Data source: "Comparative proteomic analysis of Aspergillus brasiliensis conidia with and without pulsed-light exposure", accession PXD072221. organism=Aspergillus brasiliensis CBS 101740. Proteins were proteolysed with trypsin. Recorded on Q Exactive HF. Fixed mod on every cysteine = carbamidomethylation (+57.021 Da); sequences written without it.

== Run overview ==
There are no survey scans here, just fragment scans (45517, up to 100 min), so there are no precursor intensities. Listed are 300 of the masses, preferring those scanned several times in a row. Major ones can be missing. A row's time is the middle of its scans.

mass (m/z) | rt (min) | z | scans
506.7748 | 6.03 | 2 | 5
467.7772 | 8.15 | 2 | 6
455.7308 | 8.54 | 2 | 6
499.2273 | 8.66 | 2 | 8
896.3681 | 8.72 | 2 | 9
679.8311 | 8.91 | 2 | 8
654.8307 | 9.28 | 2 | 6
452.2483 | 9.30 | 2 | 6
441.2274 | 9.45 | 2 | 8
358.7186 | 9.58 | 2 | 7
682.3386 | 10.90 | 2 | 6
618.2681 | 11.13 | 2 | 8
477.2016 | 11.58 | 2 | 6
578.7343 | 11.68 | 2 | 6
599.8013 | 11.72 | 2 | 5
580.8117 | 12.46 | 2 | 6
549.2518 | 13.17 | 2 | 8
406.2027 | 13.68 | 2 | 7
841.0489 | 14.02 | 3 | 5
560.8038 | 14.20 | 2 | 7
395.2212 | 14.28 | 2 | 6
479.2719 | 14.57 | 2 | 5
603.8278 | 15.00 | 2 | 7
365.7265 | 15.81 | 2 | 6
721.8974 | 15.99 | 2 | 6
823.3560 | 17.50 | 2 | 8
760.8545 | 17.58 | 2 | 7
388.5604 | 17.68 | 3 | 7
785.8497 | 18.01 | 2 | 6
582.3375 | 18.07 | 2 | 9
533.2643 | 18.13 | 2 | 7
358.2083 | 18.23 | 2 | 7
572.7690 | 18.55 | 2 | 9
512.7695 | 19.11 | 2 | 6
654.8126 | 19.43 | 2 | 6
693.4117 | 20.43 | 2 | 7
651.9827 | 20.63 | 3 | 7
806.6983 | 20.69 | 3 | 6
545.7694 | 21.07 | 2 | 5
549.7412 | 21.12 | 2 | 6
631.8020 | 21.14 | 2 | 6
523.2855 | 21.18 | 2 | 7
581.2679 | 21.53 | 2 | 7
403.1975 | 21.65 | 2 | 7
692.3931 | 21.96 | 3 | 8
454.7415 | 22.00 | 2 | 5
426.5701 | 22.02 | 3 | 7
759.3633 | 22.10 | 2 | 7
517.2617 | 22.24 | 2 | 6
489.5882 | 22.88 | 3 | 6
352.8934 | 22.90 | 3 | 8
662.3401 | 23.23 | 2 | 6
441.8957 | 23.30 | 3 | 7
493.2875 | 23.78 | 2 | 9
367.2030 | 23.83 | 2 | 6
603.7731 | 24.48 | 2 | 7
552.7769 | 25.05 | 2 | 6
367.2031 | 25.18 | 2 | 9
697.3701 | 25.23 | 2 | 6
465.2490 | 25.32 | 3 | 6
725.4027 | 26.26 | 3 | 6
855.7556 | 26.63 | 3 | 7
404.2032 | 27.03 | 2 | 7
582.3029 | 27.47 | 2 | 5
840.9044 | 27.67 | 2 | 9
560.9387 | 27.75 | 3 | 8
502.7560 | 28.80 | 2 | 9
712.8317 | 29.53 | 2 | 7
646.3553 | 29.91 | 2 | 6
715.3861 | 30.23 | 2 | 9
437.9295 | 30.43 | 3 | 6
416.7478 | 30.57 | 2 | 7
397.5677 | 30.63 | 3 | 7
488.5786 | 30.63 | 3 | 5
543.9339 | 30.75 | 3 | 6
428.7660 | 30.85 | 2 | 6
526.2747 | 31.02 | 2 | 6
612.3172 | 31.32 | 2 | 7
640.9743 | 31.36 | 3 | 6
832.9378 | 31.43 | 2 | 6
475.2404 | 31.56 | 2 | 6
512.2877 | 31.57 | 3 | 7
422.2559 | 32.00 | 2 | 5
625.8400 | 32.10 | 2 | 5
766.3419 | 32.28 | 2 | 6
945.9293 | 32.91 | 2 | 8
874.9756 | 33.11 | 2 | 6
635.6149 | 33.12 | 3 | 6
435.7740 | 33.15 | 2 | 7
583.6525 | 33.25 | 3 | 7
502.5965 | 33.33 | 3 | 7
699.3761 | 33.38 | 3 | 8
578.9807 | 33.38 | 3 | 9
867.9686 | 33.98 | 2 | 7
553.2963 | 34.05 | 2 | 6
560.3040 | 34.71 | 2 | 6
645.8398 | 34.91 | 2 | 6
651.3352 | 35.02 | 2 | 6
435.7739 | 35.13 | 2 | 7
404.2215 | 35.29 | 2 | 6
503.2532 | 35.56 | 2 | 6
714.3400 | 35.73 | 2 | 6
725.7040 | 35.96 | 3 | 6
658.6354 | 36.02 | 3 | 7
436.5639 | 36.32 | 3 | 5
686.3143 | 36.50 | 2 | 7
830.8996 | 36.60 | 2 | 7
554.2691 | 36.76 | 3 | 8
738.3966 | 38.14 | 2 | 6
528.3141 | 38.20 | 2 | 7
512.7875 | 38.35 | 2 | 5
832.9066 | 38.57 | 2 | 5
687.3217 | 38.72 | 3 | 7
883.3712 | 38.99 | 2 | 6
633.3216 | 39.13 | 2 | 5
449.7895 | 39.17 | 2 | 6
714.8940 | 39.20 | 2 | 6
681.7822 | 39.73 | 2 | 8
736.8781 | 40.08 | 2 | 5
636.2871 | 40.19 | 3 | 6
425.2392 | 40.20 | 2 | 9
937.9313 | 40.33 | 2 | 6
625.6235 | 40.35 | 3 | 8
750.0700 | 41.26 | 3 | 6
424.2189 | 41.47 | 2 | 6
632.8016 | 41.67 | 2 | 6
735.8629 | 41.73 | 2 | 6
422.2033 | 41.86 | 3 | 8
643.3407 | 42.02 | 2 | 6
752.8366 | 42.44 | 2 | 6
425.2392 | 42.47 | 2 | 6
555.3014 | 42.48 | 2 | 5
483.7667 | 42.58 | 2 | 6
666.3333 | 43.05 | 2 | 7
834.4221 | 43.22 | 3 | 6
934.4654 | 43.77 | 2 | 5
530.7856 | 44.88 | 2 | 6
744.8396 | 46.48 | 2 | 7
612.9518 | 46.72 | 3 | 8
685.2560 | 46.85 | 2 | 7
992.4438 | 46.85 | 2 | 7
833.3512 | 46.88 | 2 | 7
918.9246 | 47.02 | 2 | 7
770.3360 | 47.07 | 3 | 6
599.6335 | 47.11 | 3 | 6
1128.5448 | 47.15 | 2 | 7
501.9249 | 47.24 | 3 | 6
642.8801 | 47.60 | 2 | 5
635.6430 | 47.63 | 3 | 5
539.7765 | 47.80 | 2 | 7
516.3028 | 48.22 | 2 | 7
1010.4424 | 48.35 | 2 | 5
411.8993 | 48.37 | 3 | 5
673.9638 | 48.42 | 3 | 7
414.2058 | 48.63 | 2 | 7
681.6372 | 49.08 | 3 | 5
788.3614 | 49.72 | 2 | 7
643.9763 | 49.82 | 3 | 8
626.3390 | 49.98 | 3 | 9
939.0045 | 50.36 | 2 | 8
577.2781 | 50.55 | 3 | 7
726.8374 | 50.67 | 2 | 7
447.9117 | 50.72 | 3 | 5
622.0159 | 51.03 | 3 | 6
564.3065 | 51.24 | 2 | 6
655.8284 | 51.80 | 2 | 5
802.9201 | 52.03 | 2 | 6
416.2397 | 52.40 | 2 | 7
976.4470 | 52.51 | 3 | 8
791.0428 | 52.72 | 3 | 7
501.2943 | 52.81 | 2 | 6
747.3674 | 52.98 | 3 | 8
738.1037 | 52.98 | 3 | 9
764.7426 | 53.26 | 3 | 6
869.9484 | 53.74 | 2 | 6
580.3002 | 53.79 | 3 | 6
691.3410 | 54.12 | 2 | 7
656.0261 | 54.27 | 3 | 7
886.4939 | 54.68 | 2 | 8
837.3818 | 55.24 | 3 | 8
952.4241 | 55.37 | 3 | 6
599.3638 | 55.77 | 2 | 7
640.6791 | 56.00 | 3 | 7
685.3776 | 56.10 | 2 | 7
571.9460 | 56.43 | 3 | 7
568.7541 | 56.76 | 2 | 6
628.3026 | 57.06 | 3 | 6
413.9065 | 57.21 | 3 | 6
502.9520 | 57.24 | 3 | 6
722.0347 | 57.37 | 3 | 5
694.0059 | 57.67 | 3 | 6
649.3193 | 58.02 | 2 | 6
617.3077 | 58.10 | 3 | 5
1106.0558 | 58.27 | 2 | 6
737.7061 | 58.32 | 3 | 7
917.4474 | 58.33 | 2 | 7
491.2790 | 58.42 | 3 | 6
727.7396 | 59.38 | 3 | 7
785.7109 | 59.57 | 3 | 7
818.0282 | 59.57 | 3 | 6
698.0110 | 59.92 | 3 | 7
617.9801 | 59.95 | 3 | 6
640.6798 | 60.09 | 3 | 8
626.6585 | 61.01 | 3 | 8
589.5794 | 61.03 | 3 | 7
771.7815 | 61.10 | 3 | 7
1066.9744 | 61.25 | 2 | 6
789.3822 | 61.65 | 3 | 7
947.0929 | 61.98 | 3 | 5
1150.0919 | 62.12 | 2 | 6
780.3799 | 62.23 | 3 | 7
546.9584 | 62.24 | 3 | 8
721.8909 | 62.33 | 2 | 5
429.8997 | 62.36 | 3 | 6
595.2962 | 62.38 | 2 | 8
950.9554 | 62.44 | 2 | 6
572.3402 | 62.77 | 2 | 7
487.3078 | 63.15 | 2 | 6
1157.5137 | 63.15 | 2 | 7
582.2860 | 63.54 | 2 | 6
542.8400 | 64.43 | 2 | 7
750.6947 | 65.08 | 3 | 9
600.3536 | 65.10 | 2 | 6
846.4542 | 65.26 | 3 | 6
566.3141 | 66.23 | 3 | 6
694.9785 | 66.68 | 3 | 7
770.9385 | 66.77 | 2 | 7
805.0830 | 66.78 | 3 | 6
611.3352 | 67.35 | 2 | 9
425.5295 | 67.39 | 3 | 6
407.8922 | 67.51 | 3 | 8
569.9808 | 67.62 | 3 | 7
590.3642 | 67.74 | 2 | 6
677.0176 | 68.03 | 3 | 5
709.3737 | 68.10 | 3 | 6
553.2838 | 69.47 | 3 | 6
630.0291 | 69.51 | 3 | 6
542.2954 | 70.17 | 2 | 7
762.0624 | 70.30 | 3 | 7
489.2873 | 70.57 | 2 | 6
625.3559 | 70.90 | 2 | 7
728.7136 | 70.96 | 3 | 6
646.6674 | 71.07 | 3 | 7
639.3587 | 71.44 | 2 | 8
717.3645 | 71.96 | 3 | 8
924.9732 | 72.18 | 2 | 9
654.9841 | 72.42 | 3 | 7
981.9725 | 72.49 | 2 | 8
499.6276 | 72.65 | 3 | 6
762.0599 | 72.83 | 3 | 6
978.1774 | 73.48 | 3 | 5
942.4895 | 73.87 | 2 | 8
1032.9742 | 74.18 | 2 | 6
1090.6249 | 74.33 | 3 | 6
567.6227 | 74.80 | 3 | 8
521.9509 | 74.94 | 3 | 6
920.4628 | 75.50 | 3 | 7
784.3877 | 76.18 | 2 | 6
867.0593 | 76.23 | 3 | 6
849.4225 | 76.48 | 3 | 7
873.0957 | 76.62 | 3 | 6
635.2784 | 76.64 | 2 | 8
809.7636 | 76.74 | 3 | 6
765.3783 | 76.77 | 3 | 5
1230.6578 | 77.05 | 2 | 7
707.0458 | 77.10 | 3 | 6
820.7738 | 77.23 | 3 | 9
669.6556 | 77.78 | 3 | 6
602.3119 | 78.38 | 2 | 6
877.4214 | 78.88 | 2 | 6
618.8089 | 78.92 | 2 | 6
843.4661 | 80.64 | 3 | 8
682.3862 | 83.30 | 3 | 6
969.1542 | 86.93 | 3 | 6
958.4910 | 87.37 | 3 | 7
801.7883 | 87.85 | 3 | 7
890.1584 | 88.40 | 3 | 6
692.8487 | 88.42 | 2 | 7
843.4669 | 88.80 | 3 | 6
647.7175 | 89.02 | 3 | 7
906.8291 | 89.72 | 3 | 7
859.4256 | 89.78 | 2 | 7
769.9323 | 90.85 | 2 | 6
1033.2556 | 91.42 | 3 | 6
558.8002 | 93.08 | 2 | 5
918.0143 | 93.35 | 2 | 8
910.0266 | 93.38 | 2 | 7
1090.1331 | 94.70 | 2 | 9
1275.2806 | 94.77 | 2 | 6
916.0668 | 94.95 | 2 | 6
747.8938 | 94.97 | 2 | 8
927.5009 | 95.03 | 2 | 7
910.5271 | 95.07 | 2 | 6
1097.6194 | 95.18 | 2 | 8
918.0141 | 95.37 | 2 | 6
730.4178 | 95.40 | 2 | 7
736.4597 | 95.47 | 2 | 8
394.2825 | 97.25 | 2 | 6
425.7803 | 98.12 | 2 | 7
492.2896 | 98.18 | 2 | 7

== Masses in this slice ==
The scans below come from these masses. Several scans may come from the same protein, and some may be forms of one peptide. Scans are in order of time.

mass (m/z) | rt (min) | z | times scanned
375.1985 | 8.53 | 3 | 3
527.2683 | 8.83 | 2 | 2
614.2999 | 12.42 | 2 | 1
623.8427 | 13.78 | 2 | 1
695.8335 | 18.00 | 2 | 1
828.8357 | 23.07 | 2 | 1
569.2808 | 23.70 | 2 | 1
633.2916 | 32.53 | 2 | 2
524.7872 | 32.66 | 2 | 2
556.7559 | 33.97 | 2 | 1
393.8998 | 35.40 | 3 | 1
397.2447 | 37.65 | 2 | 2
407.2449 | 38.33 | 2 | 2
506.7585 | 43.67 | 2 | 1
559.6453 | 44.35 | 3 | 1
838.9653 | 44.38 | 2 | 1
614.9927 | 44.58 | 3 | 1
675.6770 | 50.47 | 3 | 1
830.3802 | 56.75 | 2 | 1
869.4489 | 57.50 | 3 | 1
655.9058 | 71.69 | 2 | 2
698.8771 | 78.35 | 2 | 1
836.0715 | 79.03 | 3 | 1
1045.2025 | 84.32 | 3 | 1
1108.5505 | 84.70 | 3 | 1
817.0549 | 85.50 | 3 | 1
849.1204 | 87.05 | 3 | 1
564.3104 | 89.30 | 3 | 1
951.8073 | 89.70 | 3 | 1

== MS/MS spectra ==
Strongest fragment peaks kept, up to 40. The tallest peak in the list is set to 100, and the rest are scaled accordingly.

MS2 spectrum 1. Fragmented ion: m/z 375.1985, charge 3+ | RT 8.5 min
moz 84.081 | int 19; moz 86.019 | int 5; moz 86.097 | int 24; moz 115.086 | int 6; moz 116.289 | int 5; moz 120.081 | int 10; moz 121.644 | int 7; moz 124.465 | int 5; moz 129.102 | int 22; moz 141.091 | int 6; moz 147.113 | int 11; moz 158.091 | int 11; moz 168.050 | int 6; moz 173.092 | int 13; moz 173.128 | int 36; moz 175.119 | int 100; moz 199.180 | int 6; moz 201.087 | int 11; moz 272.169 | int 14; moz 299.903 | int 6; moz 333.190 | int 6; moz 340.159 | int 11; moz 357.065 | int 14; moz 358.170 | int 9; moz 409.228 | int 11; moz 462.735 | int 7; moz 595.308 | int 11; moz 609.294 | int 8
Ranking: unknown

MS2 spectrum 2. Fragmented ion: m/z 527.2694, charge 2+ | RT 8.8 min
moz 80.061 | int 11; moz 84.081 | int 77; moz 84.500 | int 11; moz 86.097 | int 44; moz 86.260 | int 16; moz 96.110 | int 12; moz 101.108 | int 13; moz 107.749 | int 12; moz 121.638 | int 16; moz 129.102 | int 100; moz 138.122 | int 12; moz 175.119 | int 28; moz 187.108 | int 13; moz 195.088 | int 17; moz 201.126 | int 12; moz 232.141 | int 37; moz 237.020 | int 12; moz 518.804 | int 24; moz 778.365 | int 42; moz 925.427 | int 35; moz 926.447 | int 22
Ranking:
#1 KFSTSGVDGR: 0.90
Source protein: Actin-related protein 2/3 complex subunit (ASPBRDRAFT_128245, A0A1L9UGM6)
What each peak is: 84.081 = imm(K-NH3), 101.108 = a1, 175.119 = y1, 232.141 = y2, 778.365 = y8, 925.427 = y9

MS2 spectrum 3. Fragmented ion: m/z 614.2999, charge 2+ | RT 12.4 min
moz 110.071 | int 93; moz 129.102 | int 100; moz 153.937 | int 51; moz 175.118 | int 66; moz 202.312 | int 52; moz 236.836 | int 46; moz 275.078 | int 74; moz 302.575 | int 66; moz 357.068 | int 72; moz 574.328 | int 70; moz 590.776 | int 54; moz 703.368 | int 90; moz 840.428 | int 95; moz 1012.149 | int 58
Ranking:
#1 NCLHEAAISGR: 0.99
Source protein: Ankyrin repeat protein nuc-2 (ASPBRDRAFT_56070, A0A1L9UIL8)
What each peak is: 110.071 = imm(H), 175.118 = y1, 275.078 = b2, 574.328 = y6, 703.368 = y7, 840.428 = y8

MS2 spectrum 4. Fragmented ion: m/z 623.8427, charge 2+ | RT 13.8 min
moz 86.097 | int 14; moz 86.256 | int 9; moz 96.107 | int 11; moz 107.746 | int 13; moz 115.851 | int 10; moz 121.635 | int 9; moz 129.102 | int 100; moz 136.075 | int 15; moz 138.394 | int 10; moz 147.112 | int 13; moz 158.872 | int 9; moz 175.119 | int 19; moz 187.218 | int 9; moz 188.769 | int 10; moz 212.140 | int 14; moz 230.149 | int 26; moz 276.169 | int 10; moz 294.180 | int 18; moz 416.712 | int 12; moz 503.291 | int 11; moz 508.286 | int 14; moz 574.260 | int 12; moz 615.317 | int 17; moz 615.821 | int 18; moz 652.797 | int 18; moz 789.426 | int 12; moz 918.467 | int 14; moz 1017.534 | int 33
Ranking:
#1 TKVEFTGHSLK: 0.90
Source protein: Vacuolar proton pump subunit B (ASPBRDRAFT_412521, A0A1L9UY17)
What each peak is: 86.097 = imm(L/I), 129.102 = y1-H2O, 147.112 = y1, 212.140 = b2-H2O, 230.149 = b2, 789.426 = y7, 918.467 = y8, 1017.534 = y9

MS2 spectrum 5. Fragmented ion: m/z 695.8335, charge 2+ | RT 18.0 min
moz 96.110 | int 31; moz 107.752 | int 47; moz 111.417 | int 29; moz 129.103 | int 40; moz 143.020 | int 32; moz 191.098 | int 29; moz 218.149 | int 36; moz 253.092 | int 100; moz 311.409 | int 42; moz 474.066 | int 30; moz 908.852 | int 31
Ranking:
#1 DHSEVSNQLYAK: 0.60
#2 other: 0.40
Source protein: Vacuolar proton pump subunit B (ASPBRDRAFT_412521, A0A1L9UY17), if the peptide is right
What each peak is: 129.103 = y1-H2O, 218.149 = y2, 253.092 = b2

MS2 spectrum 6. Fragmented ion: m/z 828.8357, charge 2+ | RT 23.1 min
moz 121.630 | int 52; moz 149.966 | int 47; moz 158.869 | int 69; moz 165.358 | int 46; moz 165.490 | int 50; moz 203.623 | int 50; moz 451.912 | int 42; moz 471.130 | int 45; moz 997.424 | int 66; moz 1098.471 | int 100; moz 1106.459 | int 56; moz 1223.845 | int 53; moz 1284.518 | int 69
Ranking:
#1 QDEDATDDEYNVSR: 0.60
#2 other: 0.40
Source protein: Importin-95 (ASPBRDRAFT_27253, A0A1L9UR95), if the peptide is right
What each peak is: 471.130 = b4-NH3, 997.424 = y8, 1098.471 = y9, 1284.518 = y11

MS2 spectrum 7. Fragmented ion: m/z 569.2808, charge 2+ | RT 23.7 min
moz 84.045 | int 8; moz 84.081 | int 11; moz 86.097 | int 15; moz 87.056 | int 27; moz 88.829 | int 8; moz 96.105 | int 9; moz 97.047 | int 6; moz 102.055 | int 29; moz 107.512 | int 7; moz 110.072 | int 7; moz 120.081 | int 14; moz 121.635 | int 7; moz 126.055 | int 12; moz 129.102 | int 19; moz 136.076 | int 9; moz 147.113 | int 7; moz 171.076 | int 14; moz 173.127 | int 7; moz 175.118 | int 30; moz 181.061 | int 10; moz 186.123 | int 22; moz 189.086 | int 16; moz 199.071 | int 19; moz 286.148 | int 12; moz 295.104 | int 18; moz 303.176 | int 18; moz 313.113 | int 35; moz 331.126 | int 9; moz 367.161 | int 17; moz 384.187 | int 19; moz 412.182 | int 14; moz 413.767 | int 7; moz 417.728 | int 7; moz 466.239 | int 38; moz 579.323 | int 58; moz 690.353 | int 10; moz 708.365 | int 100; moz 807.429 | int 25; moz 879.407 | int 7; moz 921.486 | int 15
Ranking:
#1 ESNVELYQR: 0.99
Source protein: Actin-related protein 2/3 complex subunit (ASPBRDRAFT_128245, A0A1L9UGM6)
What each peak is: 84.045 = imm(E-H2O), 86.097 = imm(L/I), 87.056 = imm(N), 102.055 = a1, 136.076 = imm(Y), 175.118 = y1, 189.086 = a2, 199.071 = b2-H2O, 286.148 = y2-NH3, 303.176 = y2, 313.113 = b3-H2O, 331.126 = b3, 412.182 = b4-H2O, 466.239 = y3, 579.323 = y4, 690.353 = y5-H2O, 708.365 = y5, 807.429 = y6, 921.486 = y7

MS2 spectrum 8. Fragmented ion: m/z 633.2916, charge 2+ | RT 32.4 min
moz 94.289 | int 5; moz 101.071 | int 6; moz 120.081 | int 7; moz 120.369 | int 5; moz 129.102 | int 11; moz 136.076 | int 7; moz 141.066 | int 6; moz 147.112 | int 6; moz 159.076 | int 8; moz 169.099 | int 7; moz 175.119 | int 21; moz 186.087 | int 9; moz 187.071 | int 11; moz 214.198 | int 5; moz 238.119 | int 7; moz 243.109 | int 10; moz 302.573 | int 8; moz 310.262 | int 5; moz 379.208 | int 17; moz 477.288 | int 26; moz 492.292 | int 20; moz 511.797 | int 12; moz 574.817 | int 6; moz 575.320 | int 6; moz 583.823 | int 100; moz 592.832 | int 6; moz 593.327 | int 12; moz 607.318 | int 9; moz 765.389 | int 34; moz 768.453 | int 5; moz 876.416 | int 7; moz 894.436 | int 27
Ranking:
#1 ADGQEGTDIGFR: 0.99
Source protein: Proteasome subunit alpha type (ASPBRDRAFT_51778, A0A1L9UWU6)
What each peak is: 101.071 = imm(Q), 120.081 = imm(F), 159.076 = a2, 175.119 = y1, 187.071 = b2, 379.208 = y3, 492.292 = y4, 607.318 = y5, 765.389 = y7, 876.416 = y8-H2O, 894.436 = y8

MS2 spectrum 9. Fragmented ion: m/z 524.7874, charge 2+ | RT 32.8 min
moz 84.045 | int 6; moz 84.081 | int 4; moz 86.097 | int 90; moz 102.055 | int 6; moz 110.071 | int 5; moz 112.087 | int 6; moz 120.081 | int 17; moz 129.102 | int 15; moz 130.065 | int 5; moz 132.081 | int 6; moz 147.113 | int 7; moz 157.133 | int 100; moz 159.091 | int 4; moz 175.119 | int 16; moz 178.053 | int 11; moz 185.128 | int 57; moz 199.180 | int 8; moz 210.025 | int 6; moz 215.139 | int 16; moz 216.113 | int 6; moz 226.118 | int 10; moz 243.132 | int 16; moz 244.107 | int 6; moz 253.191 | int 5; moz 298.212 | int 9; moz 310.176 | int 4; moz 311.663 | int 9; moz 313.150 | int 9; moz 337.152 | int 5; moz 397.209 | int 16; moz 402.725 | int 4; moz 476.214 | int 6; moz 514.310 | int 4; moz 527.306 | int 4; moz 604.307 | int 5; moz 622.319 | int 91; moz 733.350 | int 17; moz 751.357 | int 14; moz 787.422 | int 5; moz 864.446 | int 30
Ranking:
#1 ALLEPQSYK: 0.99
Source protein: NmrA-like domain-containing protein (ASPBRDRAFT_36380, A0A1L9UZN0)
What each peak is: 84.045 = imm(E-H2O), 84.081 = imm(K-NH3), 86.097 = imm(L/I), 102.055 = imm(E), 129.102 = y1-H2O, 147.113 = y1, 157.133 = a2, 185.128 = b2, 215.139 = internal LE-CO, 226.118 = internal PQ, 243.132 = internal LE, 298.212 = b3, 310.176 = y2, 311.663 = y5++, 313.150 = internal PQS, 397.209 = y3, 476.214 = internal PQSY, 604.307 = y5-H2O, 622.319 = y5, 733.350 = y6-H2O, 751.357 = y6, 864.446 = y7

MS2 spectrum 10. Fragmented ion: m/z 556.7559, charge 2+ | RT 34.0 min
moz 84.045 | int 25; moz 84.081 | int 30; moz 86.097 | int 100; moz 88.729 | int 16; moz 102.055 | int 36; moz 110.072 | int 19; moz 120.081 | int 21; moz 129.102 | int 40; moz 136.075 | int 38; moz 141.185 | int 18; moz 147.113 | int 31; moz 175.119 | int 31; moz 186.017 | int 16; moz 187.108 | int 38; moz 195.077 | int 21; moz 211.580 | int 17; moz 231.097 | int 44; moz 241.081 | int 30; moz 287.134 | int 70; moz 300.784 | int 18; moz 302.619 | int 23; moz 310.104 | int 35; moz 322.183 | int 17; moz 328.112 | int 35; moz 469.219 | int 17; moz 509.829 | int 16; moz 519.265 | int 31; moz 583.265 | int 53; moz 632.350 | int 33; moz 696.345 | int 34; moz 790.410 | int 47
Ranking:
#1 EESALNM[+15.9949]FR: 0.99
Source protein: Actin-related protein 2/3 complex subunit (ASPBRDRAFT_128245, A0A1L9UGM6)
What each peak is: 84.045 = imm(E-H2O), 86.097 = imm(L/I), 102.055 = a1, 120.081 = imm(F), 175.119 = y1, 231.097 = a2, 241.081 = b2-H2O, 322.183 = y2, 328.112 = b3-H2O, 469.219 = y3, 519.265 = y4-CH4SO, 583.265 = y4, 632.350 = y5-CH4SO, 696.345 = y5, 790.410 = y7-CH4SO

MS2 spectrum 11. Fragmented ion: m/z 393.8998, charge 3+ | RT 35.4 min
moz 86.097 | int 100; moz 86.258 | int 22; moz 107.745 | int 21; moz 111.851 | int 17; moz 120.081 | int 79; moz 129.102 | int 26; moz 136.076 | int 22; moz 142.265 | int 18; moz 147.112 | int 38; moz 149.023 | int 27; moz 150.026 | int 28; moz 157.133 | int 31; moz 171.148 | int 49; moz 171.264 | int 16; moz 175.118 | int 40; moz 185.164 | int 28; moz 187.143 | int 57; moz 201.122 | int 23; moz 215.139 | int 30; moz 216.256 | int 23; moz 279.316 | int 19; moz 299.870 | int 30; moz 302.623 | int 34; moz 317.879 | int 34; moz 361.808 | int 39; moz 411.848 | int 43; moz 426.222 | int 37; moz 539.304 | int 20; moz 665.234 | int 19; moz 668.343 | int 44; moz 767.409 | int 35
Ranking:
#1 VVTLVEIGGHR: 0.95
Source protein: Urease (ASPBRDRAFT_474648, A0A1L9UU29)
What each peak is: 86.097 = imm(L/I), 171.148 = a2, 175.118 = y1, 426.222 = y4, 539.304 = y5, 668.343 = y6, 767.409 = y7

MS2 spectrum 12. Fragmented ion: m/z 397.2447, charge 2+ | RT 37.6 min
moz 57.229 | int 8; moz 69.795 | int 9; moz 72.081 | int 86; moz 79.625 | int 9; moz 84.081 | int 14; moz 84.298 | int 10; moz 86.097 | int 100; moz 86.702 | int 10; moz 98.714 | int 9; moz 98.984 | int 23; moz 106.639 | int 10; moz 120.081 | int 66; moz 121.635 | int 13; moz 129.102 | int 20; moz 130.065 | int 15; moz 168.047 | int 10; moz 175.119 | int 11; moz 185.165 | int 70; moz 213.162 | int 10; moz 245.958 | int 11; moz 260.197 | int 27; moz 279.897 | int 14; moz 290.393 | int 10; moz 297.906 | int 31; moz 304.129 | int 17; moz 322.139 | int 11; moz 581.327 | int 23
Ranking:
#1 VLSSFIK: 0.45
#2 other: 0.55
Source protein: Actin-related protein 2/3 complex subunit (ASPBRDRAFT_128245, A0A1L9UGM6), if the peptide is right
What each peak is: 72.081 = imm(V), 84.081 = imm(K-NH3), 86.097 = imm(L/I), 120.081 = imm(F), 129.102 = y1-H2O, 185.165 = a2, 213.162 = b2, 260.197 = y2, 304.129 = internal SSF-H2O, 322.139 = internal SSF, 581.327 = y5

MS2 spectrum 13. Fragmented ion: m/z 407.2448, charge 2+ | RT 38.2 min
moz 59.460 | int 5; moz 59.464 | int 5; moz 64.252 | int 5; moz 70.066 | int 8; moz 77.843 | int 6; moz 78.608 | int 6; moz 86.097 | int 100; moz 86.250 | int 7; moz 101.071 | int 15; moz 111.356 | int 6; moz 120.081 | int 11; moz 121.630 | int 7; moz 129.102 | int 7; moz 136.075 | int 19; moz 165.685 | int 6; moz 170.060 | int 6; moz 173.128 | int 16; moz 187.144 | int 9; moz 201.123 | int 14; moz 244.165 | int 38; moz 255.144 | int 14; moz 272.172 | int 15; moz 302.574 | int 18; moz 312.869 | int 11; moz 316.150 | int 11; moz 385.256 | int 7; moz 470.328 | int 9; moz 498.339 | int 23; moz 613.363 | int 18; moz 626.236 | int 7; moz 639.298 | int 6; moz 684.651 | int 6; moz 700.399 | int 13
Ranking:
#1 LSDLIPR: 0.99
Source protein: Ankyrin repeat protein nuc-2 (ASPBRDRAFT_56070, A0A1L9UIL8)
What each peak is: 70.066 = imm(P), 86.097 = imm(L/I), 173.128 = a2, 201.123 = b2, 255.144 = y2-NH3, 272.172 = y2, 316.150 = b3, 385.256 = y3, 498.339 = y4, 613.363 = y5, 700.399 = y6

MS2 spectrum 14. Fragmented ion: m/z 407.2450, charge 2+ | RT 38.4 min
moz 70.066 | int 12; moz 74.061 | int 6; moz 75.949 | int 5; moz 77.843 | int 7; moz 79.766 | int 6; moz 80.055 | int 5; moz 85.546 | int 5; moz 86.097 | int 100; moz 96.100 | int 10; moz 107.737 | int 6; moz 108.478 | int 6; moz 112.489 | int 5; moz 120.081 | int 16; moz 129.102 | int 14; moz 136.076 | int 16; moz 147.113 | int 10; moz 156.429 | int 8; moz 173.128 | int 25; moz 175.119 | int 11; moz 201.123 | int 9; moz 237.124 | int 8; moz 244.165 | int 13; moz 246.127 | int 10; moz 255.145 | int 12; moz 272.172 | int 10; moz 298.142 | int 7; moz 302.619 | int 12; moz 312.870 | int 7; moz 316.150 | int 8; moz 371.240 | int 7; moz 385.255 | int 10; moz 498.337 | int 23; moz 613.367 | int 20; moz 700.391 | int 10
The same precursor as scan 13 and at about the same time. The peaks in common include scan 13's b2, b3, y2, y3, y4, y5 and y6.
Ranking:
#1 LSDLIPR: 0.99
Source protein: Ankyrin repeat protein nuc-2 (ASPBRDRAFT_56070, A0A1L9UIL8)
What each peak is: 70.066 = imm(P), 86.097 = imm(L/I), 173.128 = a2, 175.119 = y1, 201.123 = b2, 255.145 = y2-NH3, 272.172 = y2, 298.142 = b3-H2O, 316.150 = b3, 385.255 = y3, 498.337 = y4, 613.367 = y5, 700.391 = y6

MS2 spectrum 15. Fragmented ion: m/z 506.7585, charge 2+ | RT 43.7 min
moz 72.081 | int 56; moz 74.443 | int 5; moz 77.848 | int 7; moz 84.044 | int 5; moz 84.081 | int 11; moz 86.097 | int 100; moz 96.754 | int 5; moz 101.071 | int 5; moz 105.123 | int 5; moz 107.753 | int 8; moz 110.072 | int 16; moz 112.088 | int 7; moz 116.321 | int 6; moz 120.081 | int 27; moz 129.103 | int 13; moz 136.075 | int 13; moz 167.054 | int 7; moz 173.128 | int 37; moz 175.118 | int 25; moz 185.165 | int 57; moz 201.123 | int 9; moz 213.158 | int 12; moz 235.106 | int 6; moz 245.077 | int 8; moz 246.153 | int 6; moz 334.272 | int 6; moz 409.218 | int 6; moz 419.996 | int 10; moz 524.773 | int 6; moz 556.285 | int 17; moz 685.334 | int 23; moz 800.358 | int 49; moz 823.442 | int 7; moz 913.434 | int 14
Ranking:
#1 VLDEFYAR: 0.99
Source protein: Vacuolar proton pump subunit B (ASPBRDRAFT_412521, A0A1L9UY17)
What each peak is: 72.081 = imm(V), 84.044 = imm(E-H2O), 86.097 = imm(L/I), 112.088 = imm(R-NH3), 120.081 = imm(F), 136.075 = imm(Y), 175.118 = y1, 185.165 = a2, 213.158 = b2, 235.106 = internal YA, 245.077 = internal DE, 246.153 = y2, 409.218 = y3, 556.285 = y4, 685.334 = y5, 800.358 = y6, 913.434 = y7

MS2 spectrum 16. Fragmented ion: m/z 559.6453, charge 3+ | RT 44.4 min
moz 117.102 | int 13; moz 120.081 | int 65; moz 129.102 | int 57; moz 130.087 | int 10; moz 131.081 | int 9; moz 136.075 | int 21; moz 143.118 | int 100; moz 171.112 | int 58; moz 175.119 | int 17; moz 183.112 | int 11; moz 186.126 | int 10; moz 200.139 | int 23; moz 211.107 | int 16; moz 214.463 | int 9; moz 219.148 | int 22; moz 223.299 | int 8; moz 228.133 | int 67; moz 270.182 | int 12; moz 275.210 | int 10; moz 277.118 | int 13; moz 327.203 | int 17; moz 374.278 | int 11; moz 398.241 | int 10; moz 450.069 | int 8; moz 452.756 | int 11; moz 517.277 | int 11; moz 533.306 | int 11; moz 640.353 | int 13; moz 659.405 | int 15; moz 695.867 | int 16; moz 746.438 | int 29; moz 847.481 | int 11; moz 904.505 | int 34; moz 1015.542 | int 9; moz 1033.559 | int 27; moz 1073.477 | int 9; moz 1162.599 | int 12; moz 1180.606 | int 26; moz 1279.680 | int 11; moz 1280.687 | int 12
Ranking:
#1 AVVQVFEGTSGIDVKK: 0.99
Source protein: Vacuolar proton pump subunit B (ASPBRDRAFT_412521, A0A1L9UY17)
What each peak is: 120.081 = imm(F), 129.102 = y1-H2O, 130.087 = y1-NH3, 143.118 = a2, 171.112 = b2, 200.139 = internal VQ-CO, 228.133 = internal VQ, 270.182 = b3, 275.210 = y2, 277.118 = internal FE, 327.203 = internal VVQ, 374.278 = y3, 398.241 = b4, 452.756 = y9++, 517.277 = y10++, 640.353 = y12++, 659.405 = y6, 695.867 = y13-NH3++, 746.438 = y7, 847.481 = y8, 904.505 = y9, 1015.542 = y10-H2O, 1033.559 = y10, 1162.599 = y11-H2O, 1180.606 = y11, 1279.680 = y12, 1280.687 = y12 13C

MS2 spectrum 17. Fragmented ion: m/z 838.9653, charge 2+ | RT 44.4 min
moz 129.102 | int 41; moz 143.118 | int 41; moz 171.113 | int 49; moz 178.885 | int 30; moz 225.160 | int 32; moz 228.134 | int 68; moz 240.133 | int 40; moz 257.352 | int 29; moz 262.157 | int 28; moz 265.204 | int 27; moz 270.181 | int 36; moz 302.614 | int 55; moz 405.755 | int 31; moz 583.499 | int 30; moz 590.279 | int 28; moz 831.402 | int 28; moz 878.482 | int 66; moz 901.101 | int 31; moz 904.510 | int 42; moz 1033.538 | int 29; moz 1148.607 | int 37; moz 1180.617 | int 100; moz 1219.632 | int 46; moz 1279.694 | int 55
The same neutral mass as scan 16, in a different charge state and at about the same time. The peaks in common include scan 16's b2, b3, y9, y11 and y12.
Ranking:
#1 AVVQVFEGTSGIDVKK: 0.90
Source protein: Vacuolar proton pump subunit B (ASPBRDRAFT_412521, A0A1L9UY17)
What each peak is: 129.102 = y1-H2O, 143.118 = a2, 171.113 = b2, 270.181 = b3, 904.510 = y9, 1180.617 = y11, 1279.694 = y12

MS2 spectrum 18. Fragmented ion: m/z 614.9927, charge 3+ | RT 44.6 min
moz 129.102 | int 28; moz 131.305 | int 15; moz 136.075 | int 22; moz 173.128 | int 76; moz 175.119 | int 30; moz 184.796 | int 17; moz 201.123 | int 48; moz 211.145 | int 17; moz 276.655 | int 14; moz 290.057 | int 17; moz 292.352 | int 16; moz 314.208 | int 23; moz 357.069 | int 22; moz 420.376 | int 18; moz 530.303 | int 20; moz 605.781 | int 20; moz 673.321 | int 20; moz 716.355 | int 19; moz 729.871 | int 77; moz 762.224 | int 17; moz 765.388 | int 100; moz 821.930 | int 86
Ranking:
#1 SLLALTERQDADNQLR: 0.90
Source protein: Importin-95 (ASPBRDRAFT_27253, A0A1L9UR95)
What each peak is: 173.128 = a2, 175.119 = y1, 201.123 = b2, 314.208 = b3, 530.303 = y4, 673.321 = y11++, 729.871 = y12++, 765.388 = y13++, 821.930 = y14++

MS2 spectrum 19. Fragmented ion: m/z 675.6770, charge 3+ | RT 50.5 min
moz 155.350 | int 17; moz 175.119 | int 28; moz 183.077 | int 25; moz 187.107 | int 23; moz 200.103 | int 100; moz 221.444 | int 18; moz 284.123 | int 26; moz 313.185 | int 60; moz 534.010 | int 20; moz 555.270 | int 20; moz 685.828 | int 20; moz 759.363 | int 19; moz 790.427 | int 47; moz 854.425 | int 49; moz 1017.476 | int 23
Ranking:
#1 AQLLPDAEGLYPQHM[+15.9949]VAR: 0.90
Source protein: Ankyrin repeat protein nuc-2 (ASPBRDRAFT_56070, A0A1L9UIL8)
What each peak is: 175.119 = y1, 183.077 = b2-NH3, 200.103 = b2, 284.123 = internal PDA, 313.185 = b3, 685.828 = y12-NH3++, 790.427 = y7-CH4SO, 854.425 = y7, 1017.476 = y8

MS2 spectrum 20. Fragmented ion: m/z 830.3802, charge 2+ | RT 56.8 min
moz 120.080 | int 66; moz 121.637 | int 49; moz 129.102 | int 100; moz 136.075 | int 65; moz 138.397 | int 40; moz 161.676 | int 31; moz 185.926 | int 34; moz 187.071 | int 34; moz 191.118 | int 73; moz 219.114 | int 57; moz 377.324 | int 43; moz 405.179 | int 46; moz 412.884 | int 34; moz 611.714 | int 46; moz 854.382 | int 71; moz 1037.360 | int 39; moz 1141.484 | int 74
Ranking:
#1 AFGEITDAATDGDFTK via the M+1 peak: 0.85
#2 other: 0.15
Source protein: histidine kinase (ASPBRDRAFT_123050, A0A1L9UME1)
What each peak is: 120.080 = imm(F), 129.102 = y1-H2O, 187.071 = internal GE, 191.118 = a2, 219.114 = b2, 405.179 = b4, 854.382 = y8, 1141.484 = y11

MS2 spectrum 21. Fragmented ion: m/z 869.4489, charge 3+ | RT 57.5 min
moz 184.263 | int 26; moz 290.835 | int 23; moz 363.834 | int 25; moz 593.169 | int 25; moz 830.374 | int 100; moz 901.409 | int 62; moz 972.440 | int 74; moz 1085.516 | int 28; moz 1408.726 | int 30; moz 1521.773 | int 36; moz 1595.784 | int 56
Ranking:
#1 STITTLAWHPNSVLLAAGSTDSHAR: 0.90
Source protein: Actin-related protein 2/3 complex subunit (ASPBRDRAFT_128245, A0A1L9UGM6)
What each peak is: 830.374 = y8, 901.409 = y9, 972.440 = y10, 1085.516 = y11, 1408.726 = b13, 1521.773 = b14, 1595.784 = y16

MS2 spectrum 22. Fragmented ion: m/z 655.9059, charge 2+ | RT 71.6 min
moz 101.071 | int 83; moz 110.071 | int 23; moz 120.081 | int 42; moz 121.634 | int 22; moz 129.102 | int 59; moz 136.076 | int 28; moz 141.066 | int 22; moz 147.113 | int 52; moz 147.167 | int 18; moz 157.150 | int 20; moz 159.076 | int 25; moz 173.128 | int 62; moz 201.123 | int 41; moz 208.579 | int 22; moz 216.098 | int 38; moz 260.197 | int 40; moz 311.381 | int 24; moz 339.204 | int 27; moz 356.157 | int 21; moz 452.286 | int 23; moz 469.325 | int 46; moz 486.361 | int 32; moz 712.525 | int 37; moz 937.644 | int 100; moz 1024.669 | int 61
Ranking:
#1 ASQSPQLLLLLK: 0.99
Source protein: Ankyrin repeat protein nuc-2 (ASPBRDRAFT_56070, A0A1L9UIL8)
What each peak is: 101.071 = imm(Q), 129.102 = y1-H2O, 141.066 = b2-H2O, 147.113 = y1, 159.076 = b2, 216.098 = internal SQ, 260.197 = y2, 339.204 = internal PQL, 356.157 = b4-H2O, 452.286 = internal PQLL, 469.325 = y8++, 486.361 = y4, 712.525 = y6, 937.644 = y8, 1024.669 = y9

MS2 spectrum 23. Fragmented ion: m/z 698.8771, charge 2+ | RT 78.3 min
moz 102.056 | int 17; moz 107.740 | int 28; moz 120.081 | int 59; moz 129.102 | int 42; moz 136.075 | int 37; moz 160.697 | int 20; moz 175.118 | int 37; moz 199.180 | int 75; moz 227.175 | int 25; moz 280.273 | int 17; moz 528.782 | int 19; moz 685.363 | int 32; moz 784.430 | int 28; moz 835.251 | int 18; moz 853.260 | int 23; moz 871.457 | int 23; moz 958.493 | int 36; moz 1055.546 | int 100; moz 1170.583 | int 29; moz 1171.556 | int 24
Ranking:
#1 LIDPSSVSYIFR: 0.99
Source protein: Proteasome subunit alpha type (ASPBRDRAFT_51778, A0A1L9UWU6)
What each peak is: 120.081 = imm(F), 136.075 = imm(Y), 175.118 = y1, 199.180 = a2, 227.175 = b2, 685.363 = y5, 784.430 = y6, 871.457 = y7, 958.493 = y8, 1055.546 = y9, 1170.583 = y10

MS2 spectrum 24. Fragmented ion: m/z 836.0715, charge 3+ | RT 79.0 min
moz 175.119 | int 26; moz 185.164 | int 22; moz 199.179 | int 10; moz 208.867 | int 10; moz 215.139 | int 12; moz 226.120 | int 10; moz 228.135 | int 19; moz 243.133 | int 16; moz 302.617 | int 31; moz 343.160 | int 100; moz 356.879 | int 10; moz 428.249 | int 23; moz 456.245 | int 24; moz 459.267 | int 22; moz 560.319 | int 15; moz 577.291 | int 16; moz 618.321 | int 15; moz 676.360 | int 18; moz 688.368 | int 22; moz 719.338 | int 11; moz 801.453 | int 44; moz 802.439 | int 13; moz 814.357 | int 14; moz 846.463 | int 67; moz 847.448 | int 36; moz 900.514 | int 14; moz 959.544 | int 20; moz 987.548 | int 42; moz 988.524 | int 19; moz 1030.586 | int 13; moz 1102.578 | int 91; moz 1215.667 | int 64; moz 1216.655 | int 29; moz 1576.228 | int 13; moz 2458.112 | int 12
Ranking:
#1 ALENQEEPGLCSM[+15.9949]AIGLVSDISR via the M+1 peak: 0.75
#2 ALENQEEP[+15.9949]GLCSMAIGLVSDISR via the M+1 peak: 0.15
The fragments leave the site open.
Source protein: Importin-95 (ASPBRDRAFT_27253, A0A1L9UR95)
What each peak is, taking the likeliest candidate: 175.119 = y1, 577.291 = y5, 676.360 = y6, 814.357 = b7, 846.463 = y8, 959.544 = y9, 1030.586 = y10

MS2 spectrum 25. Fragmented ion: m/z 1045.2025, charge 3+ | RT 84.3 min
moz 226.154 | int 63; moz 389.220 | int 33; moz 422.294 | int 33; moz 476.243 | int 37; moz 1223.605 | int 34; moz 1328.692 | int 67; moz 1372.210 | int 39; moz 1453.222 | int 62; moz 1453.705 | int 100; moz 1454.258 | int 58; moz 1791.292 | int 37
Ranking: not identified

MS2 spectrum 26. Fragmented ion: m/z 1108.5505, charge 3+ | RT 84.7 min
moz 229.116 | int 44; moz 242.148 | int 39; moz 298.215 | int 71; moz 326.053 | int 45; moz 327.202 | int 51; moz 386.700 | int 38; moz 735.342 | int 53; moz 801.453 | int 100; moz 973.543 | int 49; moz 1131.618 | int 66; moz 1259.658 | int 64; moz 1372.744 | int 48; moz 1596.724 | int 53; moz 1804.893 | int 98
Ranking:
#1 AM[+15.9949]AVQAFGSDEEDLDLQILQSATAGNLQTLR via the M+2 peak: 0.60
#2 other: 0.40
Source protein: Ankyrin repeat protein nuc-2 (ASPBRDRAFT_56070, A0A1L9UIL8), if the peptide is right
What each peak is: 229.116 = internal DL, 242.148 = internal LQ, 735.342 = b7, 801.453 = y7, 973.543 = y9, 1131.618 = y11, 1259.658 = y12, 1372.744 = y13

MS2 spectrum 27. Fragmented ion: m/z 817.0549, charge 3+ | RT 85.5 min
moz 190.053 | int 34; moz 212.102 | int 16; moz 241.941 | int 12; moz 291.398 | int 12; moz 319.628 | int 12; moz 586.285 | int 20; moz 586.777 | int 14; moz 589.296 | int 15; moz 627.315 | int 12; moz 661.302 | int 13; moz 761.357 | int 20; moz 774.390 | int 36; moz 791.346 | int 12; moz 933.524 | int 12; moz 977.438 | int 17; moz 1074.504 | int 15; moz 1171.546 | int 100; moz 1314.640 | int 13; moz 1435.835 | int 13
Ranking:
#1 ATM[+15.9949]GVIGDLADAFPNGEFAAYFR: 0.90
Source protein: Importin-95 (ASPBRDRAFT_27253, A0A1L9UR95)
What each peak is: 212.102 = internal PN, 586.285 = y10++, 589.296 = b6, 627.315 = y5, 761.357 = b8, 774.390 = y6, 1074.504 = y9, 1171.546 = y10

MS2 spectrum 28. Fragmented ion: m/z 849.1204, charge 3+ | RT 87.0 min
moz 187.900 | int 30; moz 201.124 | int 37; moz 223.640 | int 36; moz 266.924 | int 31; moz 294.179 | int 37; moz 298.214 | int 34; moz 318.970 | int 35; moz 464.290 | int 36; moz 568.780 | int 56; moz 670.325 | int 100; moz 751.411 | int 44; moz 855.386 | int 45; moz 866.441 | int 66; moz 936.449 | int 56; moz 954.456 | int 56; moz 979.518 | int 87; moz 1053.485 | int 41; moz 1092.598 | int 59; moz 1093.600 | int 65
Ranking:
#1 STEHALDTVVTNALIIDWTGIFK via the M+1 peak: 0.90
Source protein: Urease (ASPBRDRAFT_474648, A0A1L9UU29)
What each peak is: 201.124 = internal TV, 294.179 = y2, 464.290 = y4, 568.780 = b11-H2O++, 670.325 = b13++, 751.411 = y6, 855.386 = b8, 866.441 = y7, 936.449 = b9-H2O, 954.456 = b9, 979.518 = y8, 1092.598 = y9, 1093.600 = y9 13C

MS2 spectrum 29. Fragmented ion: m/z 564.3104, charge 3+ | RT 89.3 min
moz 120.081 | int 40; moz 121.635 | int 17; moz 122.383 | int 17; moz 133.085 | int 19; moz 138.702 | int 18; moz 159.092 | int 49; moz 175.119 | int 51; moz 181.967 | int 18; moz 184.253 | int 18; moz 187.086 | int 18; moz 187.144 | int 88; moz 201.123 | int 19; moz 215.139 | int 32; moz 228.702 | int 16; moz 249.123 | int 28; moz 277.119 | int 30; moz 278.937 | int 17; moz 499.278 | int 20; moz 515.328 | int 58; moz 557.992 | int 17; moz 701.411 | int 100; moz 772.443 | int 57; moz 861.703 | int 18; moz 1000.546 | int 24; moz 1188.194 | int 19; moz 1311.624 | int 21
Ranking:
#1 TIFESLDIAWNLLR: 0.90
Source protein: Vacuolar proton pump subunit B (ASPBRDRAFT_412521, A0A1L9UY17)
What each peak is: 120.081 = imm(F), 159.092 = imm(W), 175.119 = y1, 187.144 = a2, 201.123 = internal SL, 215.139 = b2, 249.123 = internal FE-CO, 277.119 = internal FE, 515.328 = y4, 701.411 = y5, 772.443 = y6, 1000.546 = y8

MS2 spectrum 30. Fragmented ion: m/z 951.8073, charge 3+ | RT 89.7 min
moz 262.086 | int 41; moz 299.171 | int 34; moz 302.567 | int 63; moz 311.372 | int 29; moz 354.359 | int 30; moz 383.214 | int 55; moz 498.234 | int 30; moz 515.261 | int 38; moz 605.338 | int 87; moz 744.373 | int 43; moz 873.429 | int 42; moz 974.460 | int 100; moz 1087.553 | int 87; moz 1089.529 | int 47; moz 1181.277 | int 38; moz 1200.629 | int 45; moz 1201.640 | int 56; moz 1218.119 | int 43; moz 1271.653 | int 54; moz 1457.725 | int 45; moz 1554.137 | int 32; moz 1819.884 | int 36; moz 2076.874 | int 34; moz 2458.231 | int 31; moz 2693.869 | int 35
Ranking:
#1 ALNM[+15.9949]TSLADVNTFADAILTEVFDHAR via the M+2 peak: 0.90
Source protein: Ankyrin repeat protein nuc-2 (ASPBRDRAFT_56070, A0A1L9UIL8)
What each peak is: 299.171 = b3, 383.214 = y3, 498.234 = y4, 744.373 = y6, 873.429 = y7, 974.460 = y8, 1087.553 = y9, 1200.629 = y10, 1201.640 = y10 13C, 1271.653 = y11, 1457.725 = y13, 1819.884 = y16

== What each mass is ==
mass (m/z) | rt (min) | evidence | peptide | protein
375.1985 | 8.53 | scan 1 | unassigned | -
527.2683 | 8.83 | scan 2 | KFSTSGVDGR | Actin-related protein 2/3 complex subunit (A0A1L9UGM6)
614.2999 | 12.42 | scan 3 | NCLHEAAISGR | Ankyrin repeat protein nuc-2 (A0A1L9UIL8)
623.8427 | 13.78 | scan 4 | TKVEFTGHSLK | Vacuolar proton pump subunit B (A0A1L9UY17)
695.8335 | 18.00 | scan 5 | DHSEVSNQLYAK (uncertain) | Vacuolar proton pump subunit B (A0A1L9UY17), if the peptide is right
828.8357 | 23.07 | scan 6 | QDEDATDDEYNVSR (uncertain) | Importin-95 (A0A1L9UR95), if the peptide is right
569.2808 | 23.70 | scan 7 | ESNVELYQR | Actin-related protein 2/3 complex subunit (A0A1L9UGM6)
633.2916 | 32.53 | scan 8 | ADGQEGTDIGFR | Proteasome subunit alpha type (A0A1L9UWU6)
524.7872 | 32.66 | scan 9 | ALLEPQSYK | NmrA-like domain-containing protein (A0A1L9UZN0)
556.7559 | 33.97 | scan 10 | EESALNM[+15.9949]FR | Actin-related protein 2/3 complex subunit (A0A1L9UGM6)
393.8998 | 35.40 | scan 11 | VVTLVEIGGHR | Urease (A0A1L9UU29)
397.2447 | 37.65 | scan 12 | VLSSFIK (only a guess) | Actin-related protein 2/3 complex subunit (A0A1L9UGM6), if the peptide is right
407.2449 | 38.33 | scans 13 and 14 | LSDLIPR | Ankyrin repeat protein nuc-2 (A0A1L9UIL8)
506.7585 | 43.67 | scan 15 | VLDEFYAR | Vacuolar proton pump subunit B (A0A1L9UY17)
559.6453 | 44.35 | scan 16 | AVVQVFEGTSGIDVKK | Vacuolar proton pump subunit B (A0A1L9UY17)
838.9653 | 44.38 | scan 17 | AVVQVFEGTSGIDVKK | Vacuolar proton pump subunit B (A0A1L9UY17)
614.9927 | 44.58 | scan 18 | SLLALTERQDADNQLR | Importin-95 (A0A1L9UR95)
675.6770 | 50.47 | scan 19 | AQLLPDAEGLYPQHM[+15.9949]VAR | Ankyrin repeat protein nuc-2 (A0A1L9UIL8)
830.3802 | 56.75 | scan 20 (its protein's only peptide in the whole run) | AFGEITDAATDGDFTK via the M+1 peak | histidine kinase (A0A1L9UME1) (rests on one peptide)
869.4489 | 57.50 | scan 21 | STITTLAWHPNSVLLAAGSTDSHAR | Actin-related protein 2/3 complex subunit (A0A1L9UGM6)
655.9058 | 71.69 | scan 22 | ASQSPQLLLLLK | Ankyrin repeat protein nuc-2 (A0A1L9UIL8)
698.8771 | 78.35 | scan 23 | LIDPSSVSYIFR | Proteasome subunit alpha type (A0A1L9UWU6)
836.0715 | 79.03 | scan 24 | ALENQEEPGLCSM[+15.9949]AIGLVSDISR via the M+1 peak (site uncertain) | Importin-95 (A0A1L9UR95)
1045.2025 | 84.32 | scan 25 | unassigned | -
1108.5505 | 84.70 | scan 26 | AM[+15.9949]AVQAFGSDEEDLDLQILQSATAGNLQTLR via the M+2 peak (uncertain) | Ankyrin repeat protein nuc-2 (A0A1L9UIL8), if the peptide is right
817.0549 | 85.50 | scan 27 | ATM[+15.9949]GVIGDLADAFPNGEFAAYFR | Importin-95 (A0A1L9UR95)
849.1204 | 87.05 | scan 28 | STEHALDTVVTNALIIDWTGIFK via the M+1 peak | Urease (A0A1L9UU29)
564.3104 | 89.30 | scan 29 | TIFESLDIAWNLLR | Vacuolar proton pump subunit B (A0A1L9UY17)
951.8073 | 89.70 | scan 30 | ALNM[+15.9949]TSLADVNTFADAILTEVFDHAR via the M+2 peak | Ankyrin repeat protein nuc-2 (A0A1L9UIL8)

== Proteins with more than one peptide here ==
- Scans 2, 7, 10 and 21: 4 peptides of Actin-related protein 2/3 complex subunit (ASPBRDRAFT_128245, A0A1L9UGM6). These scans cover residues 31-39, 145-169, 303-311 and 348-357 of its 363 residues. Scan 12 may belong here too.
- Scans 3, 13, 14, 19, 22 and 30: 5 peptides of Ankyrin repeat protein nuc-2 (ASPBRDRAFT_56070, A0A1L9UIL8). These scans cover residues 300-310, 422-451, 622-628 and 853-878 of its 1038 residues. Scan 26 may belong here too.
- Scans 4, 15, 16, 17 and 29: 4 peptides of Vacuolar proton pump subunit B (ASPBRDRAFT_412521, A0A1L9UY17). These scans cover residues 66-92, 445-458 and 472-479 of its 508 residues. Scan 5 may belong here too.
- Scans 8 and 23: 2 peptides of Proteasome subunit alpha type (ASPBRDRAFT_51778, A0A1L9UWU6). These scans cover residues 57-68 and 224-235 of its 253 residues.
- Scans 11 and 28: 2 peptides of Urease (ASPBRDRAFT_474648, A0A1L9UU29). These scans cover residues 214-224 and 331-353 of its 837 residues.
- Scans 18, 24 and 27: 3 peptides of Importin-95 (ASPBRDRAFT_27253, A0A1L9UR95). These scans cover residues 505-520, 651-673 and 805-827 of its 872 residues. Scan 6 may belong here too.